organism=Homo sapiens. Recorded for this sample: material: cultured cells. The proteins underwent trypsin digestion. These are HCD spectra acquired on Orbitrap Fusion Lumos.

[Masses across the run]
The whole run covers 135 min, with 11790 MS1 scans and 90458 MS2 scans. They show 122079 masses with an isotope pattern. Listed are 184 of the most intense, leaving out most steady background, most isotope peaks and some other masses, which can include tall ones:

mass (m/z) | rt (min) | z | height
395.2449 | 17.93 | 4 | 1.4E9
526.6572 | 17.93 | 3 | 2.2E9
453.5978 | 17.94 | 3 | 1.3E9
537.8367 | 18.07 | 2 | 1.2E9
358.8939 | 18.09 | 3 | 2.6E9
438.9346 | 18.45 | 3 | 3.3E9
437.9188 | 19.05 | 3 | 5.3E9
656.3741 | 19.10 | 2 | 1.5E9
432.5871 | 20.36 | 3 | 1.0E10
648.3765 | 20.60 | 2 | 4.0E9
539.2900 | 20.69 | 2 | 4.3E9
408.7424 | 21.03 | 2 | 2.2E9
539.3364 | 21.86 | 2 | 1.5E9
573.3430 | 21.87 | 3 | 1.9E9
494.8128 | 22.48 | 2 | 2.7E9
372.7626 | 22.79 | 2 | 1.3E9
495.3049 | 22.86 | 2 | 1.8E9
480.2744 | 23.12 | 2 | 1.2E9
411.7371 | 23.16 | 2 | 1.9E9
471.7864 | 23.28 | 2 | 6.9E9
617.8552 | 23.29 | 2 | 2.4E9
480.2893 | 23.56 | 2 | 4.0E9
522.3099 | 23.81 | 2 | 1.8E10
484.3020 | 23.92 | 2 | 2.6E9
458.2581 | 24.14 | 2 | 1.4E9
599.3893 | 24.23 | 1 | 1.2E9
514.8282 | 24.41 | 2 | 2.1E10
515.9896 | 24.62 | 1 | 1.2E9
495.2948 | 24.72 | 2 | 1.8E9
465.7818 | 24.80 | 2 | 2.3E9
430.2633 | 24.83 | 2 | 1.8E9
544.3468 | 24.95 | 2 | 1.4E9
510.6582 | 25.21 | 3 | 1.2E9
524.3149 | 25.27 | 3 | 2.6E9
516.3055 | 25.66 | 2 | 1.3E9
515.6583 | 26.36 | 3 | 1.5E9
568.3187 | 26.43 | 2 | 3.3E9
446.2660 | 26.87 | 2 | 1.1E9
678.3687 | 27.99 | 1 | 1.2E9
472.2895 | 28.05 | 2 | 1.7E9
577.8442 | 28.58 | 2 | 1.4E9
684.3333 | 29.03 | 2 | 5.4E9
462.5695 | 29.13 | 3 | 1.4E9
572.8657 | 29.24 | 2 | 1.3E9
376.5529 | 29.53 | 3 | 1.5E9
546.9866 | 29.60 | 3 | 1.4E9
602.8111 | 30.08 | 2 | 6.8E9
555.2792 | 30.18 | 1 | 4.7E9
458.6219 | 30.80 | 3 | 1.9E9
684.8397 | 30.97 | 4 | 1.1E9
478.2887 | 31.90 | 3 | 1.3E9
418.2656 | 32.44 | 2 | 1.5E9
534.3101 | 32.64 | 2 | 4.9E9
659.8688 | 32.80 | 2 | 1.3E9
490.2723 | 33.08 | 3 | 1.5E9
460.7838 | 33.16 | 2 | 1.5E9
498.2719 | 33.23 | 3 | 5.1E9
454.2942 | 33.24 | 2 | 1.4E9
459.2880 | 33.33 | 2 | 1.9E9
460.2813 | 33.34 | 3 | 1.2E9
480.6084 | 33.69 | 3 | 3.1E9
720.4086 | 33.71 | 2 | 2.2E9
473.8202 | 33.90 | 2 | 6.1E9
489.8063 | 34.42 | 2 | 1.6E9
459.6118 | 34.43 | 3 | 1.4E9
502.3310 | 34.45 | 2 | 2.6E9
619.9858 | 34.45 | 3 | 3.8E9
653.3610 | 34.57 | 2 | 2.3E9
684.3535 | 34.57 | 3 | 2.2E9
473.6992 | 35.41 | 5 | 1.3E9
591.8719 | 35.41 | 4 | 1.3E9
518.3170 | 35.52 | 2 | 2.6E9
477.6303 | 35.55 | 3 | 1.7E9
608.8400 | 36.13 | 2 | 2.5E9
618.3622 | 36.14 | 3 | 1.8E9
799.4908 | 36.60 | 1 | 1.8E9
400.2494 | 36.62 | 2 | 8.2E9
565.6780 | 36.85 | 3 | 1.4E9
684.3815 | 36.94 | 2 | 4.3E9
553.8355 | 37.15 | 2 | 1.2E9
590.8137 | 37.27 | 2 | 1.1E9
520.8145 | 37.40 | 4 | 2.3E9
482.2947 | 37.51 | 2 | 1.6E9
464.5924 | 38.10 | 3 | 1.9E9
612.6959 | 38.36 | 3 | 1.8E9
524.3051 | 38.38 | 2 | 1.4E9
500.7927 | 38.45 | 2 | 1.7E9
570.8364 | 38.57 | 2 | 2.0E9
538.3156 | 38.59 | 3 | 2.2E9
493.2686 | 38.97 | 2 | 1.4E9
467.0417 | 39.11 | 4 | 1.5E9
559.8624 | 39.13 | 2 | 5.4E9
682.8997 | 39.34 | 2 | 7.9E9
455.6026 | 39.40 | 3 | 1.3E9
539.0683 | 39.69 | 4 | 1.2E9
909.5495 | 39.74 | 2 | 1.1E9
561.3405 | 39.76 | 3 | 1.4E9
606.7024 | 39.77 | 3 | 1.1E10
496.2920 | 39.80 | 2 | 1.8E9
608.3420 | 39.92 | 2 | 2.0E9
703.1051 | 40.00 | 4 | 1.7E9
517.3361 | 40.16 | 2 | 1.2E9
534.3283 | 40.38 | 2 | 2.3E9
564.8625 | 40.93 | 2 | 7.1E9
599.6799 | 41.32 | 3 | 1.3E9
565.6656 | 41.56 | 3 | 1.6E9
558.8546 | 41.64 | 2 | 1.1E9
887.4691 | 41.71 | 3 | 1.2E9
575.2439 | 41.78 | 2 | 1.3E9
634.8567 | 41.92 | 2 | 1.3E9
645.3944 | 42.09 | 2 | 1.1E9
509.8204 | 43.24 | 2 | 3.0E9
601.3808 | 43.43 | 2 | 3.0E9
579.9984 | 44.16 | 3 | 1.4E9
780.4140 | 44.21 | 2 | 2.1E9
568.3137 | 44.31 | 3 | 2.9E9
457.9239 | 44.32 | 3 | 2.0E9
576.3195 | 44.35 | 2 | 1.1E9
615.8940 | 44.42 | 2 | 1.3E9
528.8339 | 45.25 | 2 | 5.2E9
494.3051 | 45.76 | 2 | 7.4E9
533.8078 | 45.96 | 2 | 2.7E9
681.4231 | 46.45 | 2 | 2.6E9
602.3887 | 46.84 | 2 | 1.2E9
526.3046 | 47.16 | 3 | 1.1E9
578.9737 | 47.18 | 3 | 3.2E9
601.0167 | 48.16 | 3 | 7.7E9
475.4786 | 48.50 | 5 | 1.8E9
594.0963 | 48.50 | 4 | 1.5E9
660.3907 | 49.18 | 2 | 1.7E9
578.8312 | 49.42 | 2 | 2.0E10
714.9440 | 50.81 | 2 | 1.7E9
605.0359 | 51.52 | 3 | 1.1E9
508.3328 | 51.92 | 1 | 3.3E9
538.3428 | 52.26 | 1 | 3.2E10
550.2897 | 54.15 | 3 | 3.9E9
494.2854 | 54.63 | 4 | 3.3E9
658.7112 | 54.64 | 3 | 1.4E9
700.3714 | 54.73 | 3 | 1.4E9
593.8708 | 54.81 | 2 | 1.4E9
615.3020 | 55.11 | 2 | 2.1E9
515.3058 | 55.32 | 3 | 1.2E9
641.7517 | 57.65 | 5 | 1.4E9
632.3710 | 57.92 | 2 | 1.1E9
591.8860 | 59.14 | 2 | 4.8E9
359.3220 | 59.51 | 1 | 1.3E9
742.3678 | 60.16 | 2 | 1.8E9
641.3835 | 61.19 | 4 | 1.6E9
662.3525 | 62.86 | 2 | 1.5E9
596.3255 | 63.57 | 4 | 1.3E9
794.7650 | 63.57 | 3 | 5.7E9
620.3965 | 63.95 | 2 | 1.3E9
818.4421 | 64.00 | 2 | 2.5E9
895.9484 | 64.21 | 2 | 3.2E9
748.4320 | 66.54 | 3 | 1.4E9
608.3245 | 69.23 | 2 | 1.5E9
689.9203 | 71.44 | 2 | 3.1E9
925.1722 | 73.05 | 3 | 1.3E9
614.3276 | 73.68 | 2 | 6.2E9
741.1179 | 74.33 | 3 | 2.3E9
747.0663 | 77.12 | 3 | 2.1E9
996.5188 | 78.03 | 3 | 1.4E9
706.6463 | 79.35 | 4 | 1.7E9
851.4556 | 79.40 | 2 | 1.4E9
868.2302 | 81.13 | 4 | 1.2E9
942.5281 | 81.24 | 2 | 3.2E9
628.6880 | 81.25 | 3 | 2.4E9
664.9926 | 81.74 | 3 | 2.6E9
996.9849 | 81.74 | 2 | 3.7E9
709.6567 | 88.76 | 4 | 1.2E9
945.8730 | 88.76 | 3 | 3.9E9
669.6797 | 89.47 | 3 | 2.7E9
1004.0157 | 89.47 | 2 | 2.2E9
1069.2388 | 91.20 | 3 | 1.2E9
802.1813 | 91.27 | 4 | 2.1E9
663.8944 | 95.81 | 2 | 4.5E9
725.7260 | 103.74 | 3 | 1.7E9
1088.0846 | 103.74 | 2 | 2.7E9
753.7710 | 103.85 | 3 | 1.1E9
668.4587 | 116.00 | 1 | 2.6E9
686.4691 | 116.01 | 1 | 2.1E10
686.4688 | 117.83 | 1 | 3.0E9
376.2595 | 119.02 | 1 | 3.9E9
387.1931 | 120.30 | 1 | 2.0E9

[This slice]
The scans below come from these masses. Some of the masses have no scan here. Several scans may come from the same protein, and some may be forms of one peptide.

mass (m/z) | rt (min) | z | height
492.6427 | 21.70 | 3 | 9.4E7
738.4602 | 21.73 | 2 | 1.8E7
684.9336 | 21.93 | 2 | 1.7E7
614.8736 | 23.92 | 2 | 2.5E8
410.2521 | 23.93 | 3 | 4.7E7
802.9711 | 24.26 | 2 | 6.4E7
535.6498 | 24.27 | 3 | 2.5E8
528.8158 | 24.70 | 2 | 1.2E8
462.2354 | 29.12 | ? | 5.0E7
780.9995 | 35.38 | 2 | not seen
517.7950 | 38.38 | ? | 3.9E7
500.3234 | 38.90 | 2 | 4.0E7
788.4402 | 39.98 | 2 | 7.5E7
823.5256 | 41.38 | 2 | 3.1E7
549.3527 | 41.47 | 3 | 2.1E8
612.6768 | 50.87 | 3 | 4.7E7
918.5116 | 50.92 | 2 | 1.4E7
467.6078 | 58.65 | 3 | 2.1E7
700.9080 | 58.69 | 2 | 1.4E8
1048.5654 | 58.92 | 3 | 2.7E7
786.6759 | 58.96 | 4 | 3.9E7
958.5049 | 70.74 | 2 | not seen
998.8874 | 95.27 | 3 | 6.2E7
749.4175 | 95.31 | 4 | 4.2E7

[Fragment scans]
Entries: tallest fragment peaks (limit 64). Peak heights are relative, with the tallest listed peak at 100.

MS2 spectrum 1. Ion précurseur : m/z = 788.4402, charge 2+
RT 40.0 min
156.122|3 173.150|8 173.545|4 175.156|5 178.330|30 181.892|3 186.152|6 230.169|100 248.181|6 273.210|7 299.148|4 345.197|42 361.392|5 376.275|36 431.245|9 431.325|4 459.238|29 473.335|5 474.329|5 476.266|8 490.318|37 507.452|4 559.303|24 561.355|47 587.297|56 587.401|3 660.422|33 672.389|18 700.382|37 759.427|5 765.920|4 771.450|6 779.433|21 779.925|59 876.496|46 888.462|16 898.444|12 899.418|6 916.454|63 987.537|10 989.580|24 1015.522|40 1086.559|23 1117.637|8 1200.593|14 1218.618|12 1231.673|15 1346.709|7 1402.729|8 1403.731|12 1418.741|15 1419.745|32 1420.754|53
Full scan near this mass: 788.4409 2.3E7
Marked peaks: 376.275 y1 +K(tmt), 490.318 y2 +N, 561.355 y3 +A, 660.422 y4 +V, 876.496 y6 +SE, 989.580 y7 +L, 1117.637 y8 +Q, 1231.673 y9 +N, 345.197 b1 +(tmt)-D, 459.238 b2 +N, 587.297 b3 +Q, 700.382 b4 +L, 916.454 b6 +SE, 1015.522 b7 +V, 1086.559 b8 +A, 1200.593 b9 +N, 771.450 y5-H2O, 898.444 b6-H2O, 431.245 a2, 559.303 a3, 672.389 a4, 888.462 a6, 779.433 parent-H2O^2, 779.925 parent-NH3^2, 230.169 whole tag
Proposed sequence: (tmt)-DNQLSEVANK(tmt)
ID confidence: high, 99%
Alternative assignments: nothing close
Source protein: Nucleolar and coiled-body phosphoprotein 1 (NOLC1, Q14978)

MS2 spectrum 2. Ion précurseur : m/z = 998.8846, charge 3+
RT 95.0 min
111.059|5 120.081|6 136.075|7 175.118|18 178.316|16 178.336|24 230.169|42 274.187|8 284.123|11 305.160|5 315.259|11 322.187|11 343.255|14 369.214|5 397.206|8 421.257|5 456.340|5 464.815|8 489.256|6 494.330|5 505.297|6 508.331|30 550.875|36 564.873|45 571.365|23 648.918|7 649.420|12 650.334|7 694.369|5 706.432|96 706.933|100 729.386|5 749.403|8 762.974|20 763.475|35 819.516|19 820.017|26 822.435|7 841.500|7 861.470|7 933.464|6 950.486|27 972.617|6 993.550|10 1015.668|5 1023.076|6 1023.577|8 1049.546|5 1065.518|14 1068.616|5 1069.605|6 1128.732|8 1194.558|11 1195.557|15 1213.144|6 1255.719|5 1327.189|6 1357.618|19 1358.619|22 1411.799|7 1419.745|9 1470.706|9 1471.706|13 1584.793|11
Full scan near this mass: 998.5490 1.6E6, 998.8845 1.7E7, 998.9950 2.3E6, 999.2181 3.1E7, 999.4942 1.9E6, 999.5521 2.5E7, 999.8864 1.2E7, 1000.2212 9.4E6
Marked peaks: 175.118 y1 +R, 322.187 y2 +F, 421.257 y3 +V, 694.369 y5 +C(cam)L, 822.435 y6 +Q, 950.486 y7 +Q, 1065.518 y8 +D, 1194.558 y9 +E, 1357.618 y10 +Y, 1470.706 y11 +L, 343.255 b1 +(tmt)-I, 456.340 b2 +L, 571.365 b3 +D, 464.815 b4^2 +K(tmt), 508.331 b5^2 +S, 1128.732 b6 +L, 564.873 b6^2, 648.918 b8^2 +PA, 706.432 b9^2 +D, 762.974 b10^2 +I, 819.516 b11^2 +L, 1023.076 b14^2 +YED, 305.160 y2-NH3, 933.464 y7-NH3, 315.259 a1, 284.123 int PAD, 369.214 int SLPA, 397.206 int LPAD, 120.081 imm(F), 136.075 imm(Y), 230.169 whole tag, 649.420 b8^2+i, 706.933 b9^2+i, 763.475 b10^2+i, 820.017 b11^2+i, 1023.577 b14^2+i, 1195.557 y9+i, 1358.619 y10+i, 1471.706 y11+i
Proposed sequence: (tmt)-ILDK(tmt)SLPADILYEDQQC(cam)LVFR
ID confidence: high, 99%
Alternative assignments: nothing close
Source protein: Adenosine 5'-monophosphoramidase HINT2 (HINT2, Q9BX68)

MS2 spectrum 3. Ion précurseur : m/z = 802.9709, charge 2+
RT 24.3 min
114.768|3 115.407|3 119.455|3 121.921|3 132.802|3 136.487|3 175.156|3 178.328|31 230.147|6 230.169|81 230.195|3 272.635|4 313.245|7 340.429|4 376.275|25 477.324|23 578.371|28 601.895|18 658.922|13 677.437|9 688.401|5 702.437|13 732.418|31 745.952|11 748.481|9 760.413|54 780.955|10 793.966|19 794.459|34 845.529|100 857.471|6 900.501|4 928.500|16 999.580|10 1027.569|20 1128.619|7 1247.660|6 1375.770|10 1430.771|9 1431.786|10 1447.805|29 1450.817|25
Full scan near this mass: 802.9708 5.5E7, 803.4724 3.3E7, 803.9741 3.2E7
Marked peaks: 376.275 y1 +K(tmt), 477.324 y2 +T, 578.371 y3 +T, 677.437 y4 +V, 748.481 y5 +A, 845.529 y6 +P, 601.895 y7^2 +K(tmt), 658.922 y8^2 +N, 702.437 y9^2 +S, 745.952 y10^2 +S, 760.413 b5, 857.471 b6 +P, 928.500 b7 +A, 1027.569 b8 +V, 1128.619 b9 +T, 732.418 a5, 999.580 a8, 793.966 parent-H2O^2, 794.459 parent-NH3^2, 230.169 whole tag
Proposed sequence: NSSNK(tmt)PAVTTK(tmt)
ID confidence: high, 99%
Alternative assignments: nothing close
Source protein: Nucleolar and coiled-body phosphoprotein 1 (NOLC1, Q14978)

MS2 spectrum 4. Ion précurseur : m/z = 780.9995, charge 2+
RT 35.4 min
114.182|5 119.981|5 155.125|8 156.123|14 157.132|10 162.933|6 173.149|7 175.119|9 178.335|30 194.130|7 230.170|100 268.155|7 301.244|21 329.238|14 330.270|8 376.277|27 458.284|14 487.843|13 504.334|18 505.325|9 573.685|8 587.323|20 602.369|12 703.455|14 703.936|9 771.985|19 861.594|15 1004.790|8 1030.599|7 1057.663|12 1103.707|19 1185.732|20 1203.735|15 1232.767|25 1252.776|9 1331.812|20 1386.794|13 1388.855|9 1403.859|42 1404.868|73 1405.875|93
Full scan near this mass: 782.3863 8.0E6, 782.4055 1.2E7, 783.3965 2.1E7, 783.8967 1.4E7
Marked peaks: 376.277 y1 +K(tmt), 504.334 y2 +Q, 861.594 y3 +K(tmt), 487.843 y4^2 +I, 1103.707 y5 +E, 1232.767 y6 +E, 329.238 b1 +(tmt)-V, 458.284 b2 +E, 587.323 b3 +E, 1057.663 b5 +IK(tmt), 1185.732 b6 +Q, 301.244 a1, 771.985 parent-H2O^2, 230.170 whole tag
Proposed sequence: (tmt)-VEEIK(tmt)QK(tmt)
ID confidence: fairly high, 90%
Alternative assignments: nothing close
Source protein: Probable ribosome biogenesis protein RLP24 (RSL24D1, Q9UHA3) (or a close relative)

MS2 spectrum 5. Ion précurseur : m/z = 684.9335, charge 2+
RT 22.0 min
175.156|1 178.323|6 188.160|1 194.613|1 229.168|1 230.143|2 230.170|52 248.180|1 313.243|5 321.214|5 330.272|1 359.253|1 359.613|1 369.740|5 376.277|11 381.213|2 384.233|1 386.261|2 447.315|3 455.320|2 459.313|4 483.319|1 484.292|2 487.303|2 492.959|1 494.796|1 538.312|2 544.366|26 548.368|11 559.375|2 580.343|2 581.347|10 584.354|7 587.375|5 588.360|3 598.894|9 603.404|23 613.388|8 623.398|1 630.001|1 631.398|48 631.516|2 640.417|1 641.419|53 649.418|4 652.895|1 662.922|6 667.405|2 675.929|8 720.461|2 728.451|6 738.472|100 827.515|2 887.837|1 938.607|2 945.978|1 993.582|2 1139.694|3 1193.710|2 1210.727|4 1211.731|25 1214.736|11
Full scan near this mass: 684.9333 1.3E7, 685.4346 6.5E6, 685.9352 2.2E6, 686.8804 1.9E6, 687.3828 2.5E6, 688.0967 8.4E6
Marked peaks: 376.277 y1 +K(tmt), 447.315 y2 +A, 544.366 y3 +P, 641.419 y4 +P, 321.214 y4^2, 738.472 y5 +P, 369.740 y5^2, 548.368 y6^2 +K(tmt), 598.894 y7^2 +T, 649.418 y8^2 +T, 631.398 b4, 728.451 b5 +P, 359.253 y1-NH3, 640.417 y8-H2O^2, 613.388 b4-H2O, 603.404 a4, 675.929 parent-H2O^2, 455.320 int K(tmt)P, 459.313 int TK(tmt), 230.170 whole tag
Proposed sequence: ATTK(tmt)PPPAK(tmt)
ID confidence: high, 99%
Alternative assignments: nothing close
Source protein: Nucleolar and coiled-body phosphoprotein 1 (NOLC1, Q14978)

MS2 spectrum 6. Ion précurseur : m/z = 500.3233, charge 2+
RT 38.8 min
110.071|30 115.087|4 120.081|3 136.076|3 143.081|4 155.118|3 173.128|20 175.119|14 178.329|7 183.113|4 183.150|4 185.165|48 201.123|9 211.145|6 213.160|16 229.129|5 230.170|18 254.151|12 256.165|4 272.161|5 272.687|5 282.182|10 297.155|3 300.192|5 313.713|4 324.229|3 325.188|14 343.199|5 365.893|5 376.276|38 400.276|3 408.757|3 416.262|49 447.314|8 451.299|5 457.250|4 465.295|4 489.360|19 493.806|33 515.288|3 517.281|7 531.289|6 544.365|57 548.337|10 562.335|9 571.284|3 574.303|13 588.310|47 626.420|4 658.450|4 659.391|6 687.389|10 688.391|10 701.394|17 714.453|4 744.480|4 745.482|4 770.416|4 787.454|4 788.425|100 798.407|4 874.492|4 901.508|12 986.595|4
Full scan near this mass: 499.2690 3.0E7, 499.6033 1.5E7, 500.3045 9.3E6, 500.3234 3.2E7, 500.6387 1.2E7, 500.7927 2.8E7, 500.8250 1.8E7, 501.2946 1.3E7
Marked peaks: 376.276 y1 +K(tmt), 447.314 y2 +A, 544.365 y3 +P, 744.480 y5 +SL, 143.081 b2 +AA, 256.165 b3 +L, 343.199 b4 +S, 325.188 b4-H2O, 115.087 a2, 230.170 whole tag
Proposed sequence: AALSLPAK(tmt)
ID confidence: high, 99%
Alternative assignments: nothing close
Source protein: Nucleolar and coiled-body phosphoprotein 1 (NOLC1, Q14978)

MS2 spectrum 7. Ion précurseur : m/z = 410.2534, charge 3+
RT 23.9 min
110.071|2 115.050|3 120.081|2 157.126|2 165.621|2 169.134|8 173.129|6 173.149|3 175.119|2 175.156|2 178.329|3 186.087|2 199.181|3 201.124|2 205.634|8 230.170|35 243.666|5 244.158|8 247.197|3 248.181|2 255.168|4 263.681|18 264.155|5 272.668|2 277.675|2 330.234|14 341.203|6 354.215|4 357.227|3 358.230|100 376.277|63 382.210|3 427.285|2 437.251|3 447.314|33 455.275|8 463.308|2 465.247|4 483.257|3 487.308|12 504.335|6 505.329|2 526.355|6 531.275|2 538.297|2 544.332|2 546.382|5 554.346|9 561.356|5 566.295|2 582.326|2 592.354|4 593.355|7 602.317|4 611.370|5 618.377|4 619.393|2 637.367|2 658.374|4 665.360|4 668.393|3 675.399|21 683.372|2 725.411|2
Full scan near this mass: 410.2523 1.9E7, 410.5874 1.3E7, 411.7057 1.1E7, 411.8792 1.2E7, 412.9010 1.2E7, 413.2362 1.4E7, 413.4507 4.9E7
Marked peaks: 376.277 y1 +K(tmt), 504.335 y2 +Q, 561.356 y3 +G, 618.377 y4 +G, 675.399 y5 +G, 358.230 b1 +(tmt)-Q, 554.346 b3 +PV, 611.370 b4 +G, 668.393 b5 +G, 725.411 b6 +G, 487.308 y2-NH3, 244.158 y2-NH3^2, 544.332 y3-NH3, 272.668 y3-NH3^2, 658.374 y5-NH3, 593.355 b4-H2O, 330.234 a1, 427.285 a2, 526.355 a3, 115.050 int GG, 186.087 int GQ, 230.170 whole tag
Proposed sequence: (tmt)-QPVGGGQK(tmt)
ID confidence: high, 99%
Alternative assignments: nothing close
Source protein: Nucleolar and coiled-body phosphoprotein 1 (NOLC1, Q14978)

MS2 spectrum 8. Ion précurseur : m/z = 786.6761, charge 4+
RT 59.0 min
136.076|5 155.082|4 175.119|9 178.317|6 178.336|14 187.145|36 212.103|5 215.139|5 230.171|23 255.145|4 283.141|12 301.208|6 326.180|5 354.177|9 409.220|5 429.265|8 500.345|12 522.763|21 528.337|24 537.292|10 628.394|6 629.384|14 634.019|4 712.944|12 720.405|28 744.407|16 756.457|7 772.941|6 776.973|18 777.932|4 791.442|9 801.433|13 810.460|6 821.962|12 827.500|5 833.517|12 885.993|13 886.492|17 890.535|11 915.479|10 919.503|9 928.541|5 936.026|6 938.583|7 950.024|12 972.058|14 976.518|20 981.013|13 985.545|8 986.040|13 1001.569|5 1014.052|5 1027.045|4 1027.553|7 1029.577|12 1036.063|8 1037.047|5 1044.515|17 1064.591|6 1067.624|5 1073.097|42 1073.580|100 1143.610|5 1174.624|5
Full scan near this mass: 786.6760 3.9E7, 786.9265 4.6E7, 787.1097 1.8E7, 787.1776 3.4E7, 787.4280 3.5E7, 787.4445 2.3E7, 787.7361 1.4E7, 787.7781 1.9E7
Marked peaks: 175.119 y1 +R, 409.220 y3 +FS, 720.405 y6 +PTI, 791.442 y7 +A, 919.503 y9 +GA, 976.518 y10 +G, 1073.580 y11 +P, 537.292 y11^2, 1174.624 y12 +T, 301.208 b1 +(tmt)-A, 429.265 b3 +AG, 528.337 b4 +V, 629.384 b5 +T, 744.407 b6 +D, 801.433 b7 +G, 915.479 b8 +N, 1044.515 b9 +E, 821.962 b13^2, 885.993 b14^2 +Q, 950.024 b15^2 +Q, 985.545 b16^2 +A, 1036.063 b17^2 +T, 777.932 b12-NH3^2, 1027.553 b17-NH3^2, 500.345 a4, 155.082 int PG, 187.145 int TI-CO, 212.103 int PGG, 215.139 int TI, 283.141 int PGGA, 354.177 int PGGAA, 230.171 whole tag, 886.492 b14^2+i, 986.040 b16^2+i
Proposed sequence: (tmt)-AAGVTDGNEVAK(tmt)AQQATPGGAAPTIFSR
ID confidence: high, 99%
Alternative assignments: nothing close
Source protein: Adenosine 5'-monophosphoramidase HINT2 (HINT2, Q9BX68)

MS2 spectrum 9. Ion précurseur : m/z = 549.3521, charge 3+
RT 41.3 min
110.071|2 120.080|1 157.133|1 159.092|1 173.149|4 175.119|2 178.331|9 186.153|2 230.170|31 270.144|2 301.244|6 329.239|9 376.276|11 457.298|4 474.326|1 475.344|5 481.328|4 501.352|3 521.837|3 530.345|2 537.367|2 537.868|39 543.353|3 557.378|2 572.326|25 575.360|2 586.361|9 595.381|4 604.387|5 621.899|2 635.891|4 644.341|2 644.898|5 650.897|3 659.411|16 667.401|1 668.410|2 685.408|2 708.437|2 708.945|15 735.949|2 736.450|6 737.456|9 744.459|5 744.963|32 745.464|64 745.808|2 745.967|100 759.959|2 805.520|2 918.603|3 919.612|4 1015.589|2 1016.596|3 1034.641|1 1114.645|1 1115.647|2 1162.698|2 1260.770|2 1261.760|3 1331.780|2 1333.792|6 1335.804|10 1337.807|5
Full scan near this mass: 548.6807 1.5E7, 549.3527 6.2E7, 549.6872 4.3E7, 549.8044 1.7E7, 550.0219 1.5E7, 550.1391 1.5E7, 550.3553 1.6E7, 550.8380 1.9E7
Marked peaks: 376.276 y1 +K(tmt), 475.344 y2 +V, 604.387 y3 +E, 481.328 y4^2 +K(tmt), 537.868 y5^2 +I, 595.381 y6^2 +D, 659.411 y7^2 +Q, 329.239 b1 +(tmt)-V, 457.298 b2 +Q, 572.326 b3 +D, 685.408 b4 +I, 521.837 b5^2 +K(tmt), 586.361 b6^2 +E, 635.891 b7^2 +V, 650.897 y7-NH3^2, 667.401 b4-H2O, 301.244 a1, 543.353 parent-H2O^3, 230.170 whole tag
Proposed sequence: (tmt)-VQDIK(tmt)EVK(tmt)
ID confidence: high, 99%
Alternative assignments: nothing close
Source protein: Probable ribosome biogenesis protein RLP24 (RSL24D1, Q9UHA3)

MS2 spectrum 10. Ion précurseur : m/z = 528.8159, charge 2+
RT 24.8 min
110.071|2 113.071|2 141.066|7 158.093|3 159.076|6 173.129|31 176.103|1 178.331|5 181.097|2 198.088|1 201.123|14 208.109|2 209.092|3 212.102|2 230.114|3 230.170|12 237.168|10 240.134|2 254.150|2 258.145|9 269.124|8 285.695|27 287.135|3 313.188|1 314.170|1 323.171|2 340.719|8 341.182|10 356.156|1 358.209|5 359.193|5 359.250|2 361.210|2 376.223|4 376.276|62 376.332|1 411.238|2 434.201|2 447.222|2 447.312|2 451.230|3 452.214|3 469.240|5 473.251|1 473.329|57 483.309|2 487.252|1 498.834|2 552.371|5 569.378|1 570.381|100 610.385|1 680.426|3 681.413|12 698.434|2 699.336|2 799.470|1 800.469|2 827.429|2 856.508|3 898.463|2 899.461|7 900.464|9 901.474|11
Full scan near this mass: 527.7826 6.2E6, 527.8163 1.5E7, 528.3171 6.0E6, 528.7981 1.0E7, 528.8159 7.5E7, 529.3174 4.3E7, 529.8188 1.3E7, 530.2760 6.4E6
Marked peaks: 376.276 y1 +K(tmt), 473.329 y2 +P, 570.381 y3 +P, 698.434 y4 +Q, 856.508 y6 +GT, 201.123 b2 +SL, 258.145 b3 +G, 359.193 b4 +T, 487.252 b5 +Q, 359.250 y1-NH3, 552.371 y3-H2O, 680.426 y4-H2O, 681.413 y4-NH3, 240.134 b3-H2O, 341.182 b4-H2O, 469.240 b5-H2O, 173.129 a2, 141.066 int GT-H2O, 159.076 int GT, 212.102 int TQ-H2O, 230.114 int TQ, 269.124 int GTQ-H2O, 287.135 int GTQ, 323.171 int QPP, 230.170 whole tag
Proposed sequence: SLGTQPPK(tmt)
ID confidence: high, 99%
Alternative assignments: nothing close
Source protein: Nucleolar and coiled-body phosphoprotein 1 (NOLC1, Q14978)

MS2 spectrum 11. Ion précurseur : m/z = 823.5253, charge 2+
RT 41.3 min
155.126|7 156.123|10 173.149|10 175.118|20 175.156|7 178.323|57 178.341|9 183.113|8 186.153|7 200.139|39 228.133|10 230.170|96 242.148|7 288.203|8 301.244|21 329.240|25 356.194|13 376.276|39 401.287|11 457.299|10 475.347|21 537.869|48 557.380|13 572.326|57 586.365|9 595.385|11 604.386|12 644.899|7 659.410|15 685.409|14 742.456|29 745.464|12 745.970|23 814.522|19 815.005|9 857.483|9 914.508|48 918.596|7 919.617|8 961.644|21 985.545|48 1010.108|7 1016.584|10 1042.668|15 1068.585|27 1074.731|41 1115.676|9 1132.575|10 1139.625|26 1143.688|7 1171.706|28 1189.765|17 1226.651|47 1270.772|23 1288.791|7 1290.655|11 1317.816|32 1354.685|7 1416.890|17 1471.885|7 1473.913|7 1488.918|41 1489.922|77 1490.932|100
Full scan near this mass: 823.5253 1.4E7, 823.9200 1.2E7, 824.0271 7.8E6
The same neutral mass as scan 9, at another charge and at about the same time. Recurring here: that scan's b4, b6^2, y1, y2, y3, y5^2, y6^2 and y7^2.
Marked peaks: 376.276 y1 +K(tmt), 475.347 y2 +V, 604.386 y3 +E, 961.644 y4 +K(tmt), 1074.731 y5 +I, 537.869 y5^2, 1189.765 y6 +D, 595.385 y6^2, 1317.816 y7 +Q, 659.410 y7^2, 329.240 b1 +(tmt)-V, 457.299 b2 +Q, 572.326 b3 +D, 685.409 b4 +I, 1042.668 b5 +K(tmt), 1171.706 b6 +E, 586.365 b6^2, 1270.772 b7 +V, 301.244 a1, 814.522 parent-H2O^2, 815.005 parent-NH3^2, 230.170 whole tag
Proposed sequence: (tmt)-VQDIK(tmt)EVK(tmt)
ID confidence: high, 99%
Alternative assignments: nothing close
Source protein: Probable ribosome biogenesis protein RLP24 (RSL24D1, Q9UHA3)

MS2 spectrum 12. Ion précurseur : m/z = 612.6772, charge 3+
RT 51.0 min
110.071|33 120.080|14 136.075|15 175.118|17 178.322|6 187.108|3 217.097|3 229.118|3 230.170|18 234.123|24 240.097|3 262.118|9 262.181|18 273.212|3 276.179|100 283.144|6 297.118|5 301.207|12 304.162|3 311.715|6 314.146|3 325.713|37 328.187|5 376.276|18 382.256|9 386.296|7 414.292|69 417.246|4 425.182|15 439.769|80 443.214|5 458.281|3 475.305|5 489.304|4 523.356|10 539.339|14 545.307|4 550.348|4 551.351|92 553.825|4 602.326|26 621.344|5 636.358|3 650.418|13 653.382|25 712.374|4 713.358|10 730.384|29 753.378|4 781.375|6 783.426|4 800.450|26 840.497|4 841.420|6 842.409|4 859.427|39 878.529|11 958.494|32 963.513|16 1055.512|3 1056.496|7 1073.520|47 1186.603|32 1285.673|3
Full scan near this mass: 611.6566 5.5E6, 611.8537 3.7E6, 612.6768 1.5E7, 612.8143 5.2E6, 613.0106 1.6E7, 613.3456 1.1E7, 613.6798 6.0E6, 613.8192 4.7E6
Marked peaks: 175.118 y1 +R, 304.162 y2 +E, 417.246 y3 +L, 545.307 y4 +Q, 602.326 y5 +G, 730.384 y6 +Q, 859.427 y7 +E, 958.494 y8 +V, 1073.520 y9 +D, 1186.603 y10 +L, 1285.673 y11 +V, 301.207 b1 +(tmt)-A, 414.292 b2 +I, 551.351 b3 +H, 276.179 b3^2, 650.418 b4 +V, 325.713 b4^2, 382.256 b5^2 +L, 878.529 b6 +D, 439.769 b6^2, 489.304 b7^2 +V, 553.825 b8^2 +E, 712.374 y6-H2O, 713.358 y6-NH3, 841.420 y7-H2O, 1055.512 y9-H2O, 1056.496 y9-NH3, 273.212 a1, 386.296 a2, 523.356 a3, 229.118 int LD, 314.146 int QGQ, 328.187 int VLD, 110.071 imm(H), 230.170 whole tag
Proposed sequence: (tmt)-AIHVLDVEQGQLER
ID confidence: high, 99%
Alternative assignments: nothing close
Source protein: WD repeat-containing protein 55 (WDR55, Q9H6Y2)

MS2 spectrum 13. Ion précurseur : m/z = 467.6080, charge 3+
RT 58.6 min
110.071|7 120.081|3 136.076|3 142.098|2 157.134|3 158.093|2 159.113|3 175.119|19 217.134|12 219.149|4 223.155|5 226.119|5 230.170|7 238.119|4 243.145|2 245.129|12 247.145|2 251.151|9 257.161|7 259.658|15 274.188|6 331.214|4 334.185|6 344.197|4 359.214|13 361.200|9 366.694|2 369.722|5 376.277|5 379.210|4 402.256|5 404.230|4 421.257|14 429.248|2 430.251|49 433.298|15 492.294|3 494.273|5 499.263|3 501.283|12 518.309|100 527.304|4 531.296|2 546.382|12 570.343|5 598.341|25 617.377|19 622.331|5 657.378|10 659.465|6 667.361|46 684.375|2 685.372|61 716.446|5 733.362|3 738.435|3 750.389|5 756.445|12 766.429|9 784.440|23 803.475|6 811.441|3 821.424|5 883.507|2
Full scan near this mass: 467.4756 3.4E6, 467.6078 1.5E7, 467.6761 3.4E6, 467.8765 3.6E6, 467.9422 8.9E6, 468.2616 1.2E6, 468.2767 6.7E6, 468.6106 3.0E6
Marked peaks: 175.119 y1 +R, 274.188 y2 +V, 421.257 y3 +F, 518.309 y4 +P, 259.658 y4^2, 617.377 y5 +V, 716.446 y6 +V, 803.475 y7 +S, 359.214 b1 +(tmt)-E, 430.251 b2 +A, 527.304 b3 +P, 598.341 b4 +A, 685.372 b5 +S, 784.440 b6 +V, 883.507 b7 +V, 158.093 y1-NH3, 257.161 y2-NH3, 404.230 y3-NH3, 501.283 y4-NH3, 429.248 y8-NH3^2, 667.361 b5-H2O, 766.429 b6-H2O, 402.256 a2, 570.343 a4, 657.378 a5, 756.445 a6, 217.134 int PF-CO, 219.149 int FV-CO, 245.129 int PF, 247.145 int FV, 344.197 int VPF, 120.081 imm(F), 230.170 whole tag
Proposed sequence: (tmt)-EAPASVVPFVR
ID confidence: high, 99%
Alternative assignments: nothing close
Source protein: Ubiquitin carboxyl-terminal hydrolase 39 (USP39, Q53GS9)

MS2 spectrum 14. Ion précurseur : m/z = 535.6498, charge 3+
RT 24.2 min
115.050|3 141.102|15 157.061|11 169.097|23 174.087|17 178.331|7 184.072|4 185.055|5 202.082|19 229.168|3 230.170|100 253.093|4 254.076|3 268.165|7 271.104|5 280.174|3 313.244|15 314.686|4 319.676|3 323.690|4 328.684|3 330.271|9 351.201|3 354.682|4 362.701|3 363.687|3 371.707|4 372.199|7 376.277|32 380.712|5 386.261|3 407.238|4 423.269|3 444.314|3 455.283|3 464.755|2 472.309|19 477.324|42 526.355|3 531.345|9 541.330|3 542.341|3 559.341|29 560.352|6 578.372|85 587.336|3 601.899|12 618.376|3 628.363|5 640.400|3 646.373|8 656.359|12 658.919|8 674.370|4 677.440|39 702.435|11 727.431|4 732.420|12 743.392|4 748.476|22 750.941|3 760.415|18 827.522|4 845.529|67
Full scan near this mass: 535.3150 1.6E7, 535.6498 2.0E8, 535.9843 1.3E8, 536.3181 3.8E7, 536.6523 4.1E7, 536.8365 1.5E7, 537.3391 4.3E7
The same neutral mass as scan 3, at another charge and at about the same time. The peaks in common include scan 3's y2, y3, y4, y5, y6, y7^2, y8^2 and y9^2.
Marked peaks: 376.277 y1 +K(tmt), 477.324 y2 +T, 578.372 y3 +T, 677.440 y4 +V, 748.476 y5 +A, 845.529 y6 +P, 423.269 y6^2, 601.899 y7^2 +K(tmt), 658.919 y8^2 +N, 702.435 y9^2 +S, 202.082 b2 +NS, 760.415 b5 +SNK(tmt), 380.712 b5^2, 464.755 b7^2 +PA, 827.522 y6-H2O, 184.072 b2-H2O, 185.055 b2-NH3, 271.104 b3-H2O, 743.392 b5-NH3, 371.707 b5-H2O^2, 372.199 b5-NH3^2, 174.087 a2, 732.420 a5, 141.102 int PA-CO, 169.097 int PA, 268.165 int PAV, 444.314 int NK(tmt)-CO, 472.309 int NK(tmt), 526.355 int K(tmt)PA, 541.330 int SNK(tmt)-H2O, 559.341 int SNK(tmt), 640.400 int NK(tmt)PA, 646.373 int SSNK(tmt), 230.170 whole tag
Proposed sequence: NSSNK(tmt)PAVTTK(tmt)
ID confidence: high, 99%
Alternative assignments: nothing close
Source protein: Nucleolar and coiled-body phosphoprotein 1 (NOLC1, Q14978)

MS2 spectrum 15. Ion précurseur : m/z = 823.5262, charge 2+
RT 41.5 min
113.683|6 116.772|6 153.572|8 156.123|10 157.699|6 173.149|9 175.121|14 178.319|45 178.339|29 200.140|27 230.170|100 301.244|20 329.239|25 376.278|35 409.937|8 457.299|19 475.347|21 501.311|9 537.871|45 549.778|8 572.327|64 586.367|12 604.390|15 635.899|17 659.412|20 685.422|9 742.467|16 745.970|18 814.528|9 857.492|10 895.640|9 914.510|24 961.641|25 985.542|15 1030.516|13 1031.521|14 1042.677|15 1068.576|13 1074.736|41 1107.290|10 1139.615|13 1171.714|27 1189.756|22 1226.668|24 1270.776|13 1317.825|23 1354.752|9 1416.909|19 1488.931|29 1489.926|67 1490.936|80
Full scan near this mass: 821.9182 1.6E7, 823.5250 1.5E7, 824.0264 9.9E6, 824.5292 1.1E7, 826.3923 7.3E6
Same precursor as scan 11 and at about the same time. Recurring here: scan 11's y2, y3, y4, y5, y5^2, y6, y7 and y7^2.
Marked peaks: 376.278 y1 +K(tmt), 475.347 y2 +V, 604.390 y3 +E, 961.641 y4 +K(tmt), 1074.736 y5 +I, 537.871 y5^2, 1189.756 y6 +D, 1317.825 y7 +Q, 659.412 y7^2, 329.239 b1 +(tmt)-V, 457.299 b2 +Q, 572.327 b3 +D, 685.422 b4 +I, 1042.677 b5 +K(tmt), 1171.714 b6 +E, 586.367 b6^2, 1270.776 b7 +V, 635.899 b7^2, 301.244 a1, 814.528 parent-H2O^2, 230.170 whole tag
Proposed sequence: (tmt)-VQDIK(tmt)EVK(tmt)
ID confidence: high, 99%
Alternative assignments: nothing close
Source protein: Probable ribosome biogenesis protein RLP24 (RSL24D1, Q9UHA3)

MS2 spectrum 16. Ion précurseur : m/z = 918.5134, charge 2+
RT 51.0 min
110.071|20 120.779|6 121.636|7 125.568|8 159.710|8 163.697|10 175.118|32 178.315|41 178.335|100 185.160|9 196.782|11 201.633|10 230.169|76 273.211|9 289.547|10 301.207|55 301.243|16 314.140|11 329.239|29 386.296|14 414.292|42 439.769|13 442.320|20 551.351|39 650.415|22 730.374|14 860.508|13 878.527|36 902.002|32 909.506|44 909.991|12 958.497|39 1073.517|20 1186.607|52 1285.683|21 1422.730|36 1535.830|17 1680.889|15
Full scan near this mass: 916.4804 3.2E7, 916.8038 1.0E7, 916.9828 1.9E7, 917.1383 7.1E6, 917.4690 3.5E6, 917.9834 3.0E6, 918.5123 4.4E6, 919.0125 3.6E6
Same neutral mass as scan 12, at another charge and at about the same time. Recurring here: scan 12's b4, b6, y1, y6, y8, y9, y10 and y11.
Marked peaks: 175.118 y1 +R, 730.374 y6, 958.497 y8 +VE, 1073.517 y9 +D, 1186.607 y10 +L, 1285.683 y11 +V, 1422.730 y12 +H, 1535.830 y13 +I, 301.207 b1 +(tmt)-A, 414.292 b2 +I, 551.351 b3 +H, 650.415 b4 +V, 878.527 b6 +LD, 860.508 b6-H2O, 273.211 a1, 386.296 a2, 909.506 parent-H2O^2, 909.991 parent-NH3^2, 110.071 imm(H), 230.169 whole tag
Proposed sequence: (tmt)-AIHVLDVEQGQLER
ID confidence: high, 99%
Alternative assignments: nothing close
Source protein: WD repeat-containing protein 55 (WDR55, Q9H6Y2)

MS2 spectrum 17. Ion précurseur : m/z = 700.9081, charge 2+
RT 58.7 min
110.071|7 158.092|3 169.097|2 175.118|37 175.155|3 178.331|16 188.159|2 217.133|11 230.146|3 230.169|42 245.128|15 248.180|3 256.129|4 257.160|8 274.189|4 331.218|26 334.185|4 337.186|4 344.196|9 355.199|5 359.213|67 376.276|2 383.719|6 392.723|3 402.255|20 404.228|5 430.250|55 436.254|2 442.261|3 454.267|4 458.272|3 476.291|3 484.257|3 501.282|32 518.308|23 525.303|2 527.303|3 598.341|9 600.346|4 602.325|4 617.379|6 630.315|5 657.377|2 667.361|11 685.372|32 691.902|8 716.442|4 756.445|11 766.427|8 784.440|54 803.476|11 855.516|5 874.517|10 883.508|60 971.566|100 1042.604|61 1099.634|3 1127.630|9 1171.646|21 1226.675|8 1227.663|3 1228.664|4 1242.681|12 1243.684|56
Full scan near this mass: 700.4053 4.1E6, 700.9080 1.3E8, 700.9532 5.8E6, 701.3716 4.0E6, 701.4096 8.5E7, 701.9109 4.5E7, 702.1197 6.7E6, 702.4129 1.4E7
The same neutral mass as scan 13, in a different charge state and at about the same time. Recurring here: scan 13's b6, b7, y1, y2, y4, y5, y6 and y7.
Marked peaks: 175.118 y1 +R, 274.189 y2 +V, 518.308 y4 +PF, 617.379 y5 +V, 716.442 y6 +V, 803.476 y7 +S, 874.517 y8 +A, 971.566 y9 +P, 1042.604 y10 +A, 359.213 b1 +(tmt)-E, 430.250 b2 +A, 527.303 b3 +P, 598.341 b4 +A, 685.372 b5 +S, 784.440 b6 +V, 883.508 b7 +V, 1127.630 b9 +PF, 158.092 y1-NH3, 257.160 y2-NH3, 404.228 y3-NH3, 501.282 y4-NH3, 600.346 y5-NH3, 667.361 b5-H2O, 766.427 b6-H2O, 331.218 a1, 402.255 a2, 657.377 a5, 756.445 a6, 855.516 a7, 1099.634 a9, 691.902 parent-H2O^2, 169.097 int AP, 217.133 int PF-CO, 245.128 int PF, 256.129 int PAS, 344.196 int VPF, 355.199 int PASV, 454.267 int PASVV, 230.169 whole tag
Proposed sequence: (tmt)-EAPASVVPFVR
ID confidence: high, 99%
Alternative assignments: nothing close
Source protein: Ubiquitin carboxyl-terminal hydrolase 39 (USP39, Q53GS9)

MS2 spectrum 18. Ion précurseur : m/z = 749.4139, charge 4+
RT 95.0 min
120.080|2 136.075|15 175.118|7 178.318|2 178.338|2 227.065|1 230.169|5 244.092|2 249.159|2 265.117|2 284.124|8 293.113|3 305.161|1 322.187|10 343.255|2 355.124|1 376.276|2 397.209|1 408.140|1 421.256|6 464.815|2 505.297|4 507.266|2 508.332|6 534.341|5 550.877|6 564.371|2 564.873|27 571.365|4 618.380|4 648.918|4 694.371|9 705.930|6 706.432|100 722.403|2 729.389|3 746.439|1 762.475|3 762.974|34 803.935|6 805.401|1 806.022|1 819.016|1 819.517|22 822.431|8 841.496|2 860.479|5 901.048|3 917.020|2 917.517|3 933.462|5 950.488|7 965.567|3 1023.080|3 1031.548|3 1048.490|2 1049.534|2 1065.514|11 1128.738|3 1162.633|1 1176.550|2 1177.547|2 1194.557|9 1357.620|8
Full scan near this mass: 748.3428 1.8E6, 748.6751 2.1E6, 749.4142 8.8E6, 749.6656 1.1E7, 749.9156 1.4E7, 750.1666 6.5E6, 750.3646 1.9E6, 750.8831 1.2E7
The same neutral mass as scan 2, at another charge and at about the same time. Shared peaks include that scan's y2, y3, y5, y6, y7, y8, y9 and y10.
Marked peaks: 175.118 y1 +R, 322.187 y2 +F, 421.256 y3 +V, 534.341 y4 +L, 694.371 y5 +C(cam), 822.431 y6 +Q, 950.488 y7 +Q, 1065.514 y8 +D, 1194.557 y9 +E, 1357.620 y10 +Y, 343.255 b1 +(tmt)-I, 571.365 b3 +LD, 464.815 b4^2 +K(tmt), 508.332 b5^2 +S, 1128.738 b6 +L, 564.873 b6^2, 648.918 b8^2 +PA, 706.432 b9^2 +D, 762.974 b10^2 +I, 819.517 b11^2 +L, 901.048 b12^2 +Y, 965.567 b13^2 +E, 1023.080 b14^2 +D, 305.161 y2-NH3, 805.401 y6-NH3, 933.462 y7-NH3, 1048.490 y8-NH3, 1176.550 y9-H2O, 244.092 int DQ, 265.117 int YE-CO, 284.124 int PAD, 293.113 int YE, 397.209 int LPAD, 408.140 int YED, 120.080 imm(F), 136.075 imm(Y), 230.169 whole tag, 1177.547 y9-H2O+i
Proposed sequence: (tmt)-ILDK(tmt)SLPADILYEDQQC(cam)LVFR
ID confidence: high, 99%
Alternative assignments: nothing close
Source protein: Adenosine 5'-monophosphoramidase HINT2 (HINT2, Q9BX68)

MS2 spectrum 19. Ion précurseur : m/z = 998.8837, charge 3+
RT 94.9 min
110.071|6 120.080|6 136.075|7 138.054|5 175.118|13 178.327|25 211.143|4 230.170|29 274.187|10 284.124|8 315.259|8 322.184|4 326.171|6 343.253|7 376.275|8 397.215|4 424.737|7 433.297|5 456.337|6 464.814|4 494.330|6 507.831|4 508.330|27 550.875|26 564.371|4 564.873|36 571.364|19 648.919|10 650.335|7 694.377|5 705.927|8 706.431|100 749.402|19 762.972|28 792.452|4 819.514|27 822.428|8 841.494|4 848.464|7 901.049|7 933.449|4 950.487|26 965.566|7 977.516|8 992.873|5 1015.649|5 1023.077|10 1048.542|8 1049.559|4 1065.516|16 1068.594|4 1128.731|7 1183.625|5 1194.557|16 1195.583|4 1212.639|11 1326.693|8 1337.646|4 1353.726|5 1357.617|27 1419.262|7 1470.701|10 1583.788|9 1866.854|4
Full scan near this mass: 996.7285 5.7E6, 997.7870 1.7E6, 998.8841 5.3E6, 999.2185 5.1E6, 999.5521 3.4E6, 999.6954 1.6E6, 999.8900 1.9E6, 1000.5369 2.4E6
Same precursor as scan 2 and at about the same time. Recurring here: that scan's y1, y2, y6, y7, y8, y9, y10 and y11.
Marked peaks: 175.118 y1 +R, 322.184 y2 +F, 822.428 y6, 950.487 y7 +Q, 1065.516 y8 +D, 1194.557 y9 +E, 1357.617 y10 +Y, 1470.701 y11 +L, 1583.788 y12 +I, 1212.639 y18^2, 1326.693 y20^2 +LD, 343.253 b1 +(tmt)-I, 456.337 b2 +L, 571.364 b3 +D, 464.814 b4^2 +K(tmt), 1015.649 b5 +S, 508.330 b5^2, 1128.731 b6 +L, 564.873 b6^2, 648.919 b8^2 +PA, 706.431 b9^2 +D, 762.972 b10^2 +I, 819.514 b11^2 +L, 901.049 b12^2 +Y, 965.566 b13^2 +E, 1023.077 b14^2 +D, 315.259 a1, 992.873 parent-H2O^3, 211.143 int LP, 284.124 int PAD, 120.080 imm(F), 136.075 imm(Y), 230.170 whole tag
Proposed sequence: (tmt)-ILDK(tmt)SLPADILYEDQQC(cam)LVFR
ID confidence: high, 99%
Alternative assignments: nothing close
Source protein: Adenosine 5'-monophosphoramidase HINT2 (HINT2, Q9BX68)

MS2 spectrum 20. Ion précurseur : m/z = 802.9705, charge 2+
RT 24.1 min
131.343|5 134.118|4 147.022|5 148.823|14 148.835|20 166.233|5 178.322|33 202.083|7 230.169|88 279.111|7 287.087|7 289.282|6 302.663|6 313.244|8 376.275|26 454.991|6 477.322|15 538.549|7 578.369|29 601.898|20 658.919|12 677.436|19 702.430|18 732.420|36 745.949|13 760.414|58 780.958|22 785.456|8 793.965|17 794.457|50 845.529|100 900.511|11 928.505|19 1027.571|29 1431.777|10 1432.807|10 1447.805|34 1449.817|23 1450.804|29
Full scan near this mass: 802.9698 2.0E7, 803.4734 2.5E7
Same precursor as scan 3 and at about the same time. Recurring here: that scan's y2, y3, y4, y6, y7^2, y8^2, y9^2 and y10^2.
Marked peaks: 376.275 y1 +K(tmt), 477.322 y2 +T, 578.369 y3 +T, 677.436 y4 +V, 845.529 y6 +PA, 601.898 y7^2 +K(tmt), 658.919 y8^2 +N, 702.430 y9^2 +S, 745.949 y10^2 +S, 202.083 b2 +NS, 760.414 b5 +SNK(tmt), 928.505 b7 +PA, 1027.571 b8 +V, 732.420 a5, 900.511 a7, 793.965 parent-H2O^2, 794.457 parent-NH3^2, 230.169 whole tag
Proposed sequence: NSSNK(tmt)PAVTTK(tmt)
ID confidence: high, 99%
Alternative assignments: nothing close
Source protein: Nucleolar and coiled-body phosphoprotein 1 (NOLC1, Q14978)

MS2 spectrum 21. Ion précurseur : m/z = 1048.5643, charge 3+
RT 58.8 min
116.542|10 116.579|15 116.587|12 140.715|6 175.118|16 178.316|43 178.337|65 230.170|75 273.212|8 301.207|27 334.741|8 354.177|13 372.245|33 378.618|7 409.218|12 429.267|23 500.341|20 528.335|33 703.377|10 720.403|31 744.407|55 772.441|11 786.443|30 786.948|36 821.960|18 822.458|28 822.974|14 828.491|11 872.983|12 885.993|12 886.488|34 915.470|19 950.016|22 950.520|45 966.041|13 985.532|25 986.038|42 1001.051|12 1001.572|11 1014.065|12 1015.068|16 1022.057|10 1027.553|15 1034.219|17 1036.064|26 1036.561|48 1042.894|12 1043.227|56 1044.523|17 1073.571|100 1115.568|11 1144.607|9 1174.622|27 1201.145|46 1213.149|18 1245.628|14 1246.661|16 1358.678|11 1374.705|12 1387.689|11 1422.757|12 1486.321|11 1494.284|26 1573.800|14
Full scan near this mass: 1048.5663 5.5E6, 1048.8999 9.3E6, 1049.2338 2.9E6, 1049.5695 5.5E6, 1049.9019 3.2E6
Same neutral mass as scan 8, at another charge and at about the same time. Shared peaks include that scan's b15^2, b16^2, b17^2, y1, y3, y6, y11 and y12.
Marked peaks: 175.118 y1 +R, 409.218 y3 +FS, 720.403 y6 +PTI, 1073.571 y11, 1174.622 y12 +T, 1001.051 y18^2, 301.207 b1 +(tmt)-A, 372.245 b2 +A, 429.267 b3 +G, 528.335 b4 +V, 744.407 b6 +TD, 915.470 b8 +GN, 1044.523 b9 +E, 786.443 b12^2 +VAK(tmt), 821.960 b13^2 +A, 885.993 b14^2 +Q, 950.016 b15^2 +Q, 985.532 b16^2 +A, 1036.064 b17^2 +T, 703.377 y6-NH3, 1027.553 b17-NH3^2, 273.212 a1, 500.341 a4, 1042.894 parent-NH3^3, 354.177 int PGGAA, 230.170 whole tag, 786.948 b12^2+i, 822.458 b13^2+i, 950.520 b15^2+i, 986.038 b16^2+i, 1036.561 b17^2+i
Proposed sequence: (tmt)-AAGVTDGNEVAK(tmt)AQQATPGGAAPTIFSR
ID confidence: high, 99%
Alternative assignments: nothing close
Source protein: Adenosine 5'-monophosphoramidase HINT2 (HINT2, Q9BX68)

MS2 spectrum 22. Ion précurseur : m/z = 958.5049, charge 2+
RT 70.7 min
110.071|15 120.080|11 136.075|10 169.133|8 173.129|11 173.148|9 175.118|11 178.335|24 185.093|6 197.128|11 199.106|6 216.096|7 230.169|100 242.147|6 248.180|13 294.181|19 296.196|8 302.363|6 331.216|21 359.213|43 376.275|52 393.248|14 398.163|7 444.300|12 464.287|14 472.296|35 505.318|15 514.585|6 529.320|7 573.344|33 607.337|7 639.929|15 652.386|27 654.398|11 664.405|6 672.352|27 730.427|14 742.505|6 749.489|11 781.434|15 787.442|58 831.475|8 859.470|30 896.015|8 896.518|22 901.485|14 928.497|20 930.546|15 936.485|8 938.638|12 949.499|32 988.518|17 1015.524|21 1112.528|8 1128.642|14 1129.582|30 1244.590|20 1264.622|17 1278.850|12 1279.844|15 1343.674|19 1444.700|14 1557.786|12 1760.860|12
Marked peaks: 376.275 y1 +K(tmt), 505.318 y2 +E, 652.386 y3 +F, 781.434 y4 +E, 928.497 y5 +F, 1015.524 y6 +S, 1129.582 y7 +N, 1244.590 y8 +D, 1343.674 y9 +V, 1444.700 y10 +T, 1557.786 y11 +L, 359.213 b1 +(tmt)-E, 472.296 b2 +L, 573.344 b3 +T, 787.442 b5 +VD, 901.485 b6 +N, 988.518 b7 +S, 1264.622 b9 +FE, 1112.528 y7-NH3, 654.398 b4-H2O, 331.216 a1, 444.300 a2, 949.499 parent-H2O^2, 120.080 imm(F), 230.169 whole tag
Proposed sequence: (tmt)-ELTVDNSFEFEK(tmt)
ID confidence: high, 99%
Alternative assignments: nothing close
Source protein: Probable ribosome biogenesis protein RLP24 (RSL24D1, Q9UHA3)

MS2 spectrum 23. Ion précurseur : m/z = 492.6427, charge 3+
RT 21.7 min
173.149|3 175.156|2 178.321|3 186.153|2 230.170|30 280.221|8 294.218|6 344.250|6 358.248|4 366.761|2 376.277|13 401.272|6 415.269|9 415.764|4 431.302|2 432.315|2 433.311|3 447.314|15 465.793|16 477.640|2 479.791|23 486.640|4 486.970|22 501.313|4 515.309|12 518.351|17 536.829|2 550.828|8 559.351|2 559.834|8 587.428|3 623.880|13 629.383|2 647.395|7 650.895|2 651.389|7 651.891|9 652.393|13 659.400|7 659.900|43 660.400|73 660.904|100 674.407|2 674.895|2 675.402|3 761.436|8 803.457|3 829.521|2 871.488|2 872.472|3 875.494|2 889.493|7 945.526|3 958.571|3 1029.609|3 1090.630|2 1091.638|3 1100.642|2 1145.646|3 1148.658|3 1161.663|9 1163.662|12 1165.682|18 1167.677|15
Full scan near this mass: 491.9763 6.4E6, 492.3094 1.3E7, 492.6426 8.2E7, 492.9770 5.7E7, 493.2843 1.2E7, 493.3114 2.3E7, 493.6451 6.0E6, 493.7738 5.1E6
Marked peaks: 376.277 y1 +K(tmt), 447.314 y2 +A, 518.351 y3 +A, 647.395 y4 +E, 761.436 y5 +N, 889.493 y6 +Q, 587.428 b1 +(tmt)-K(tmt), 294.218 b1^2, 358.248 b2^2 +Q, 415.269 b3^2 +N, 958.571 b4 +E, 479.791 b4^2, 1029.609 b5 +A, 515.309 b5^2, 1100.642 b6 +A, 550.828 b6^2, 629.383 y4-H2O, 871.488 y6-H2O, 872.472 y6-NH3, 486.640 parent-H2O^3, 486.970 parent-NH3^3, 230.170 whole tag
Proposed sequence: (tmt)-K(tmt)QNEAAK(tmt)
ID confidence: high, 99%
Alternative assignments: nothing close
Source protein: Nucleolar and coiled-body phosphoprotein 1 (NOLC1, Q14978)

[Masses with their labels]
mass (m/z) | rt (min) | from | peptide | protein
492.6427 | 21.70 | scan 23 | (tmt)-K(tmt)QNEAAK(tmt) | NOLC1
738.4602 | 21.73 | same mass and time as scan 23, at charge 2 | (tmt)-K(tmt)QNEAAK(tmt) | NOLC1
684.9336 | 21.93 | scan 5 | ATTK(tmt)PPPAK(tmt) | NOLC1
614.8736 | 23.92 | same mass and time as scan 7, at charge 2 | (tmt)-QPVGGGQK(tmt) | NOLC1
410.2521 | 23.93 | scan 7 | (tmt)-QPVGGGQK(tmt) | NOLC1
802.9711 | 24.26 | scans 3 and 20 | NSSNK(tmt)PAVTTK(tmt) | NOLC1
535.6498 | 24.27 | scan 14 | NSSNK(tmt)PAVTTK(tmt) | NOLC1
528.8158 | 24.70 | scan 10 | SLGTQPPK(tmt) | NOLC1
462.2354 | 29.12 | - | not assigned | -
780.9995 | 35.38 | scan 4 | (tmt)-VEEIK(tmt)QK(tmt) | RSL24D1 (or a close relative)
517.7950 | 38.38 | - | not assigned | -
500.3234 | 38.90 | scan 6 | AALSLPAK(tmt) | NOLC1
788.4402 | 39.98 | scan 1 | (tmt)-DNQLSEVANK(tmt) | NOLC1
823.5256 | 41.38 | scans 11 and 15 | (tmt)-VQDIK(tmt)EVK(tmt) | RSL24D1
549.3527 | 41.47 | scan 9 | (tmt)-VQDIK(tmt)EVK(tmt) | RSL24D1
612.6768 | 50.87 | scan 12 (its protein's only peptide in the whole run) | (tmt)-AIHVLDVEQGQLER | WDR55 (rests on one peptide)
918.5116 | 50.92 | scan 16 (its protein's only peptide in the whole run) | (tmt)-AIHVLDVEQGQLER | WDR55 (rests on one peptide)
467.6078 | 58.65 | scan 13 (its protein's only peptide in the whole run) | (tmt)-EAPASVVPFVR | USP39 (rests on one peptide)
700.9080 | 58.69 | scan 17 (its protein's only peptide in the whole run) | (tmt)-EAPASVVPFVR | USP39 (rests on one peptide)
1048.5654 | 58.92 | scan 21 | (tmt)-AAGVTDGNEVAK(tmt)AQQATPGGAAPTIFSR | HINT2
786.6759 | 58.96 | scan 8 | (tmt)-AAGVTDGNEVAK(tmt)AQQATPGGAAPTIFSR | HINT2
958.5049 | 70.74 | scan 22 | (tmt)-ELTVDNSFEFEK(tmt) | RSL24D1
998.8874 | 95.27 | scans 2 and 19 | (tmt)-ILDK(tmt)SLPADILYEDQQC(cam)LVFR | HINT2
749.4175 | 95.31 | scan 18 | (tmt)-ILDK(tmt)SLPADILYEDQQC(cam)LVFR | HINT2

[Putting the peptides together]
- Scans 1, 3, 5, 6, 7, 10, 14, 20 and 23: 7 peptides of Nucleolar and coiled-body phosphoprotein 1 (NOLC1, Q14978). These scans cover residues 24-33, 303-310, 348-356, 386-396, 408-415, 453-460 and 587-593 of its 699 residues.
- Scans 2, 8, 18, 19 and 21: 2 peptides of Adenosine 5'-monophosphoramidase HINT2 (HINT2, Q9BX68). These scans cover residues 31-79 of its 163 residues.
- Scans 4, 9, 11, 15 and 22: 3 peptides of Probable ribosome biogenesis protein RLP24 (RSL24D1, Q9UHA3). These scans cover residues 62-73, 96-102 and 121-128 of its 163 residues. 1 of the peptides could also come from a close relative.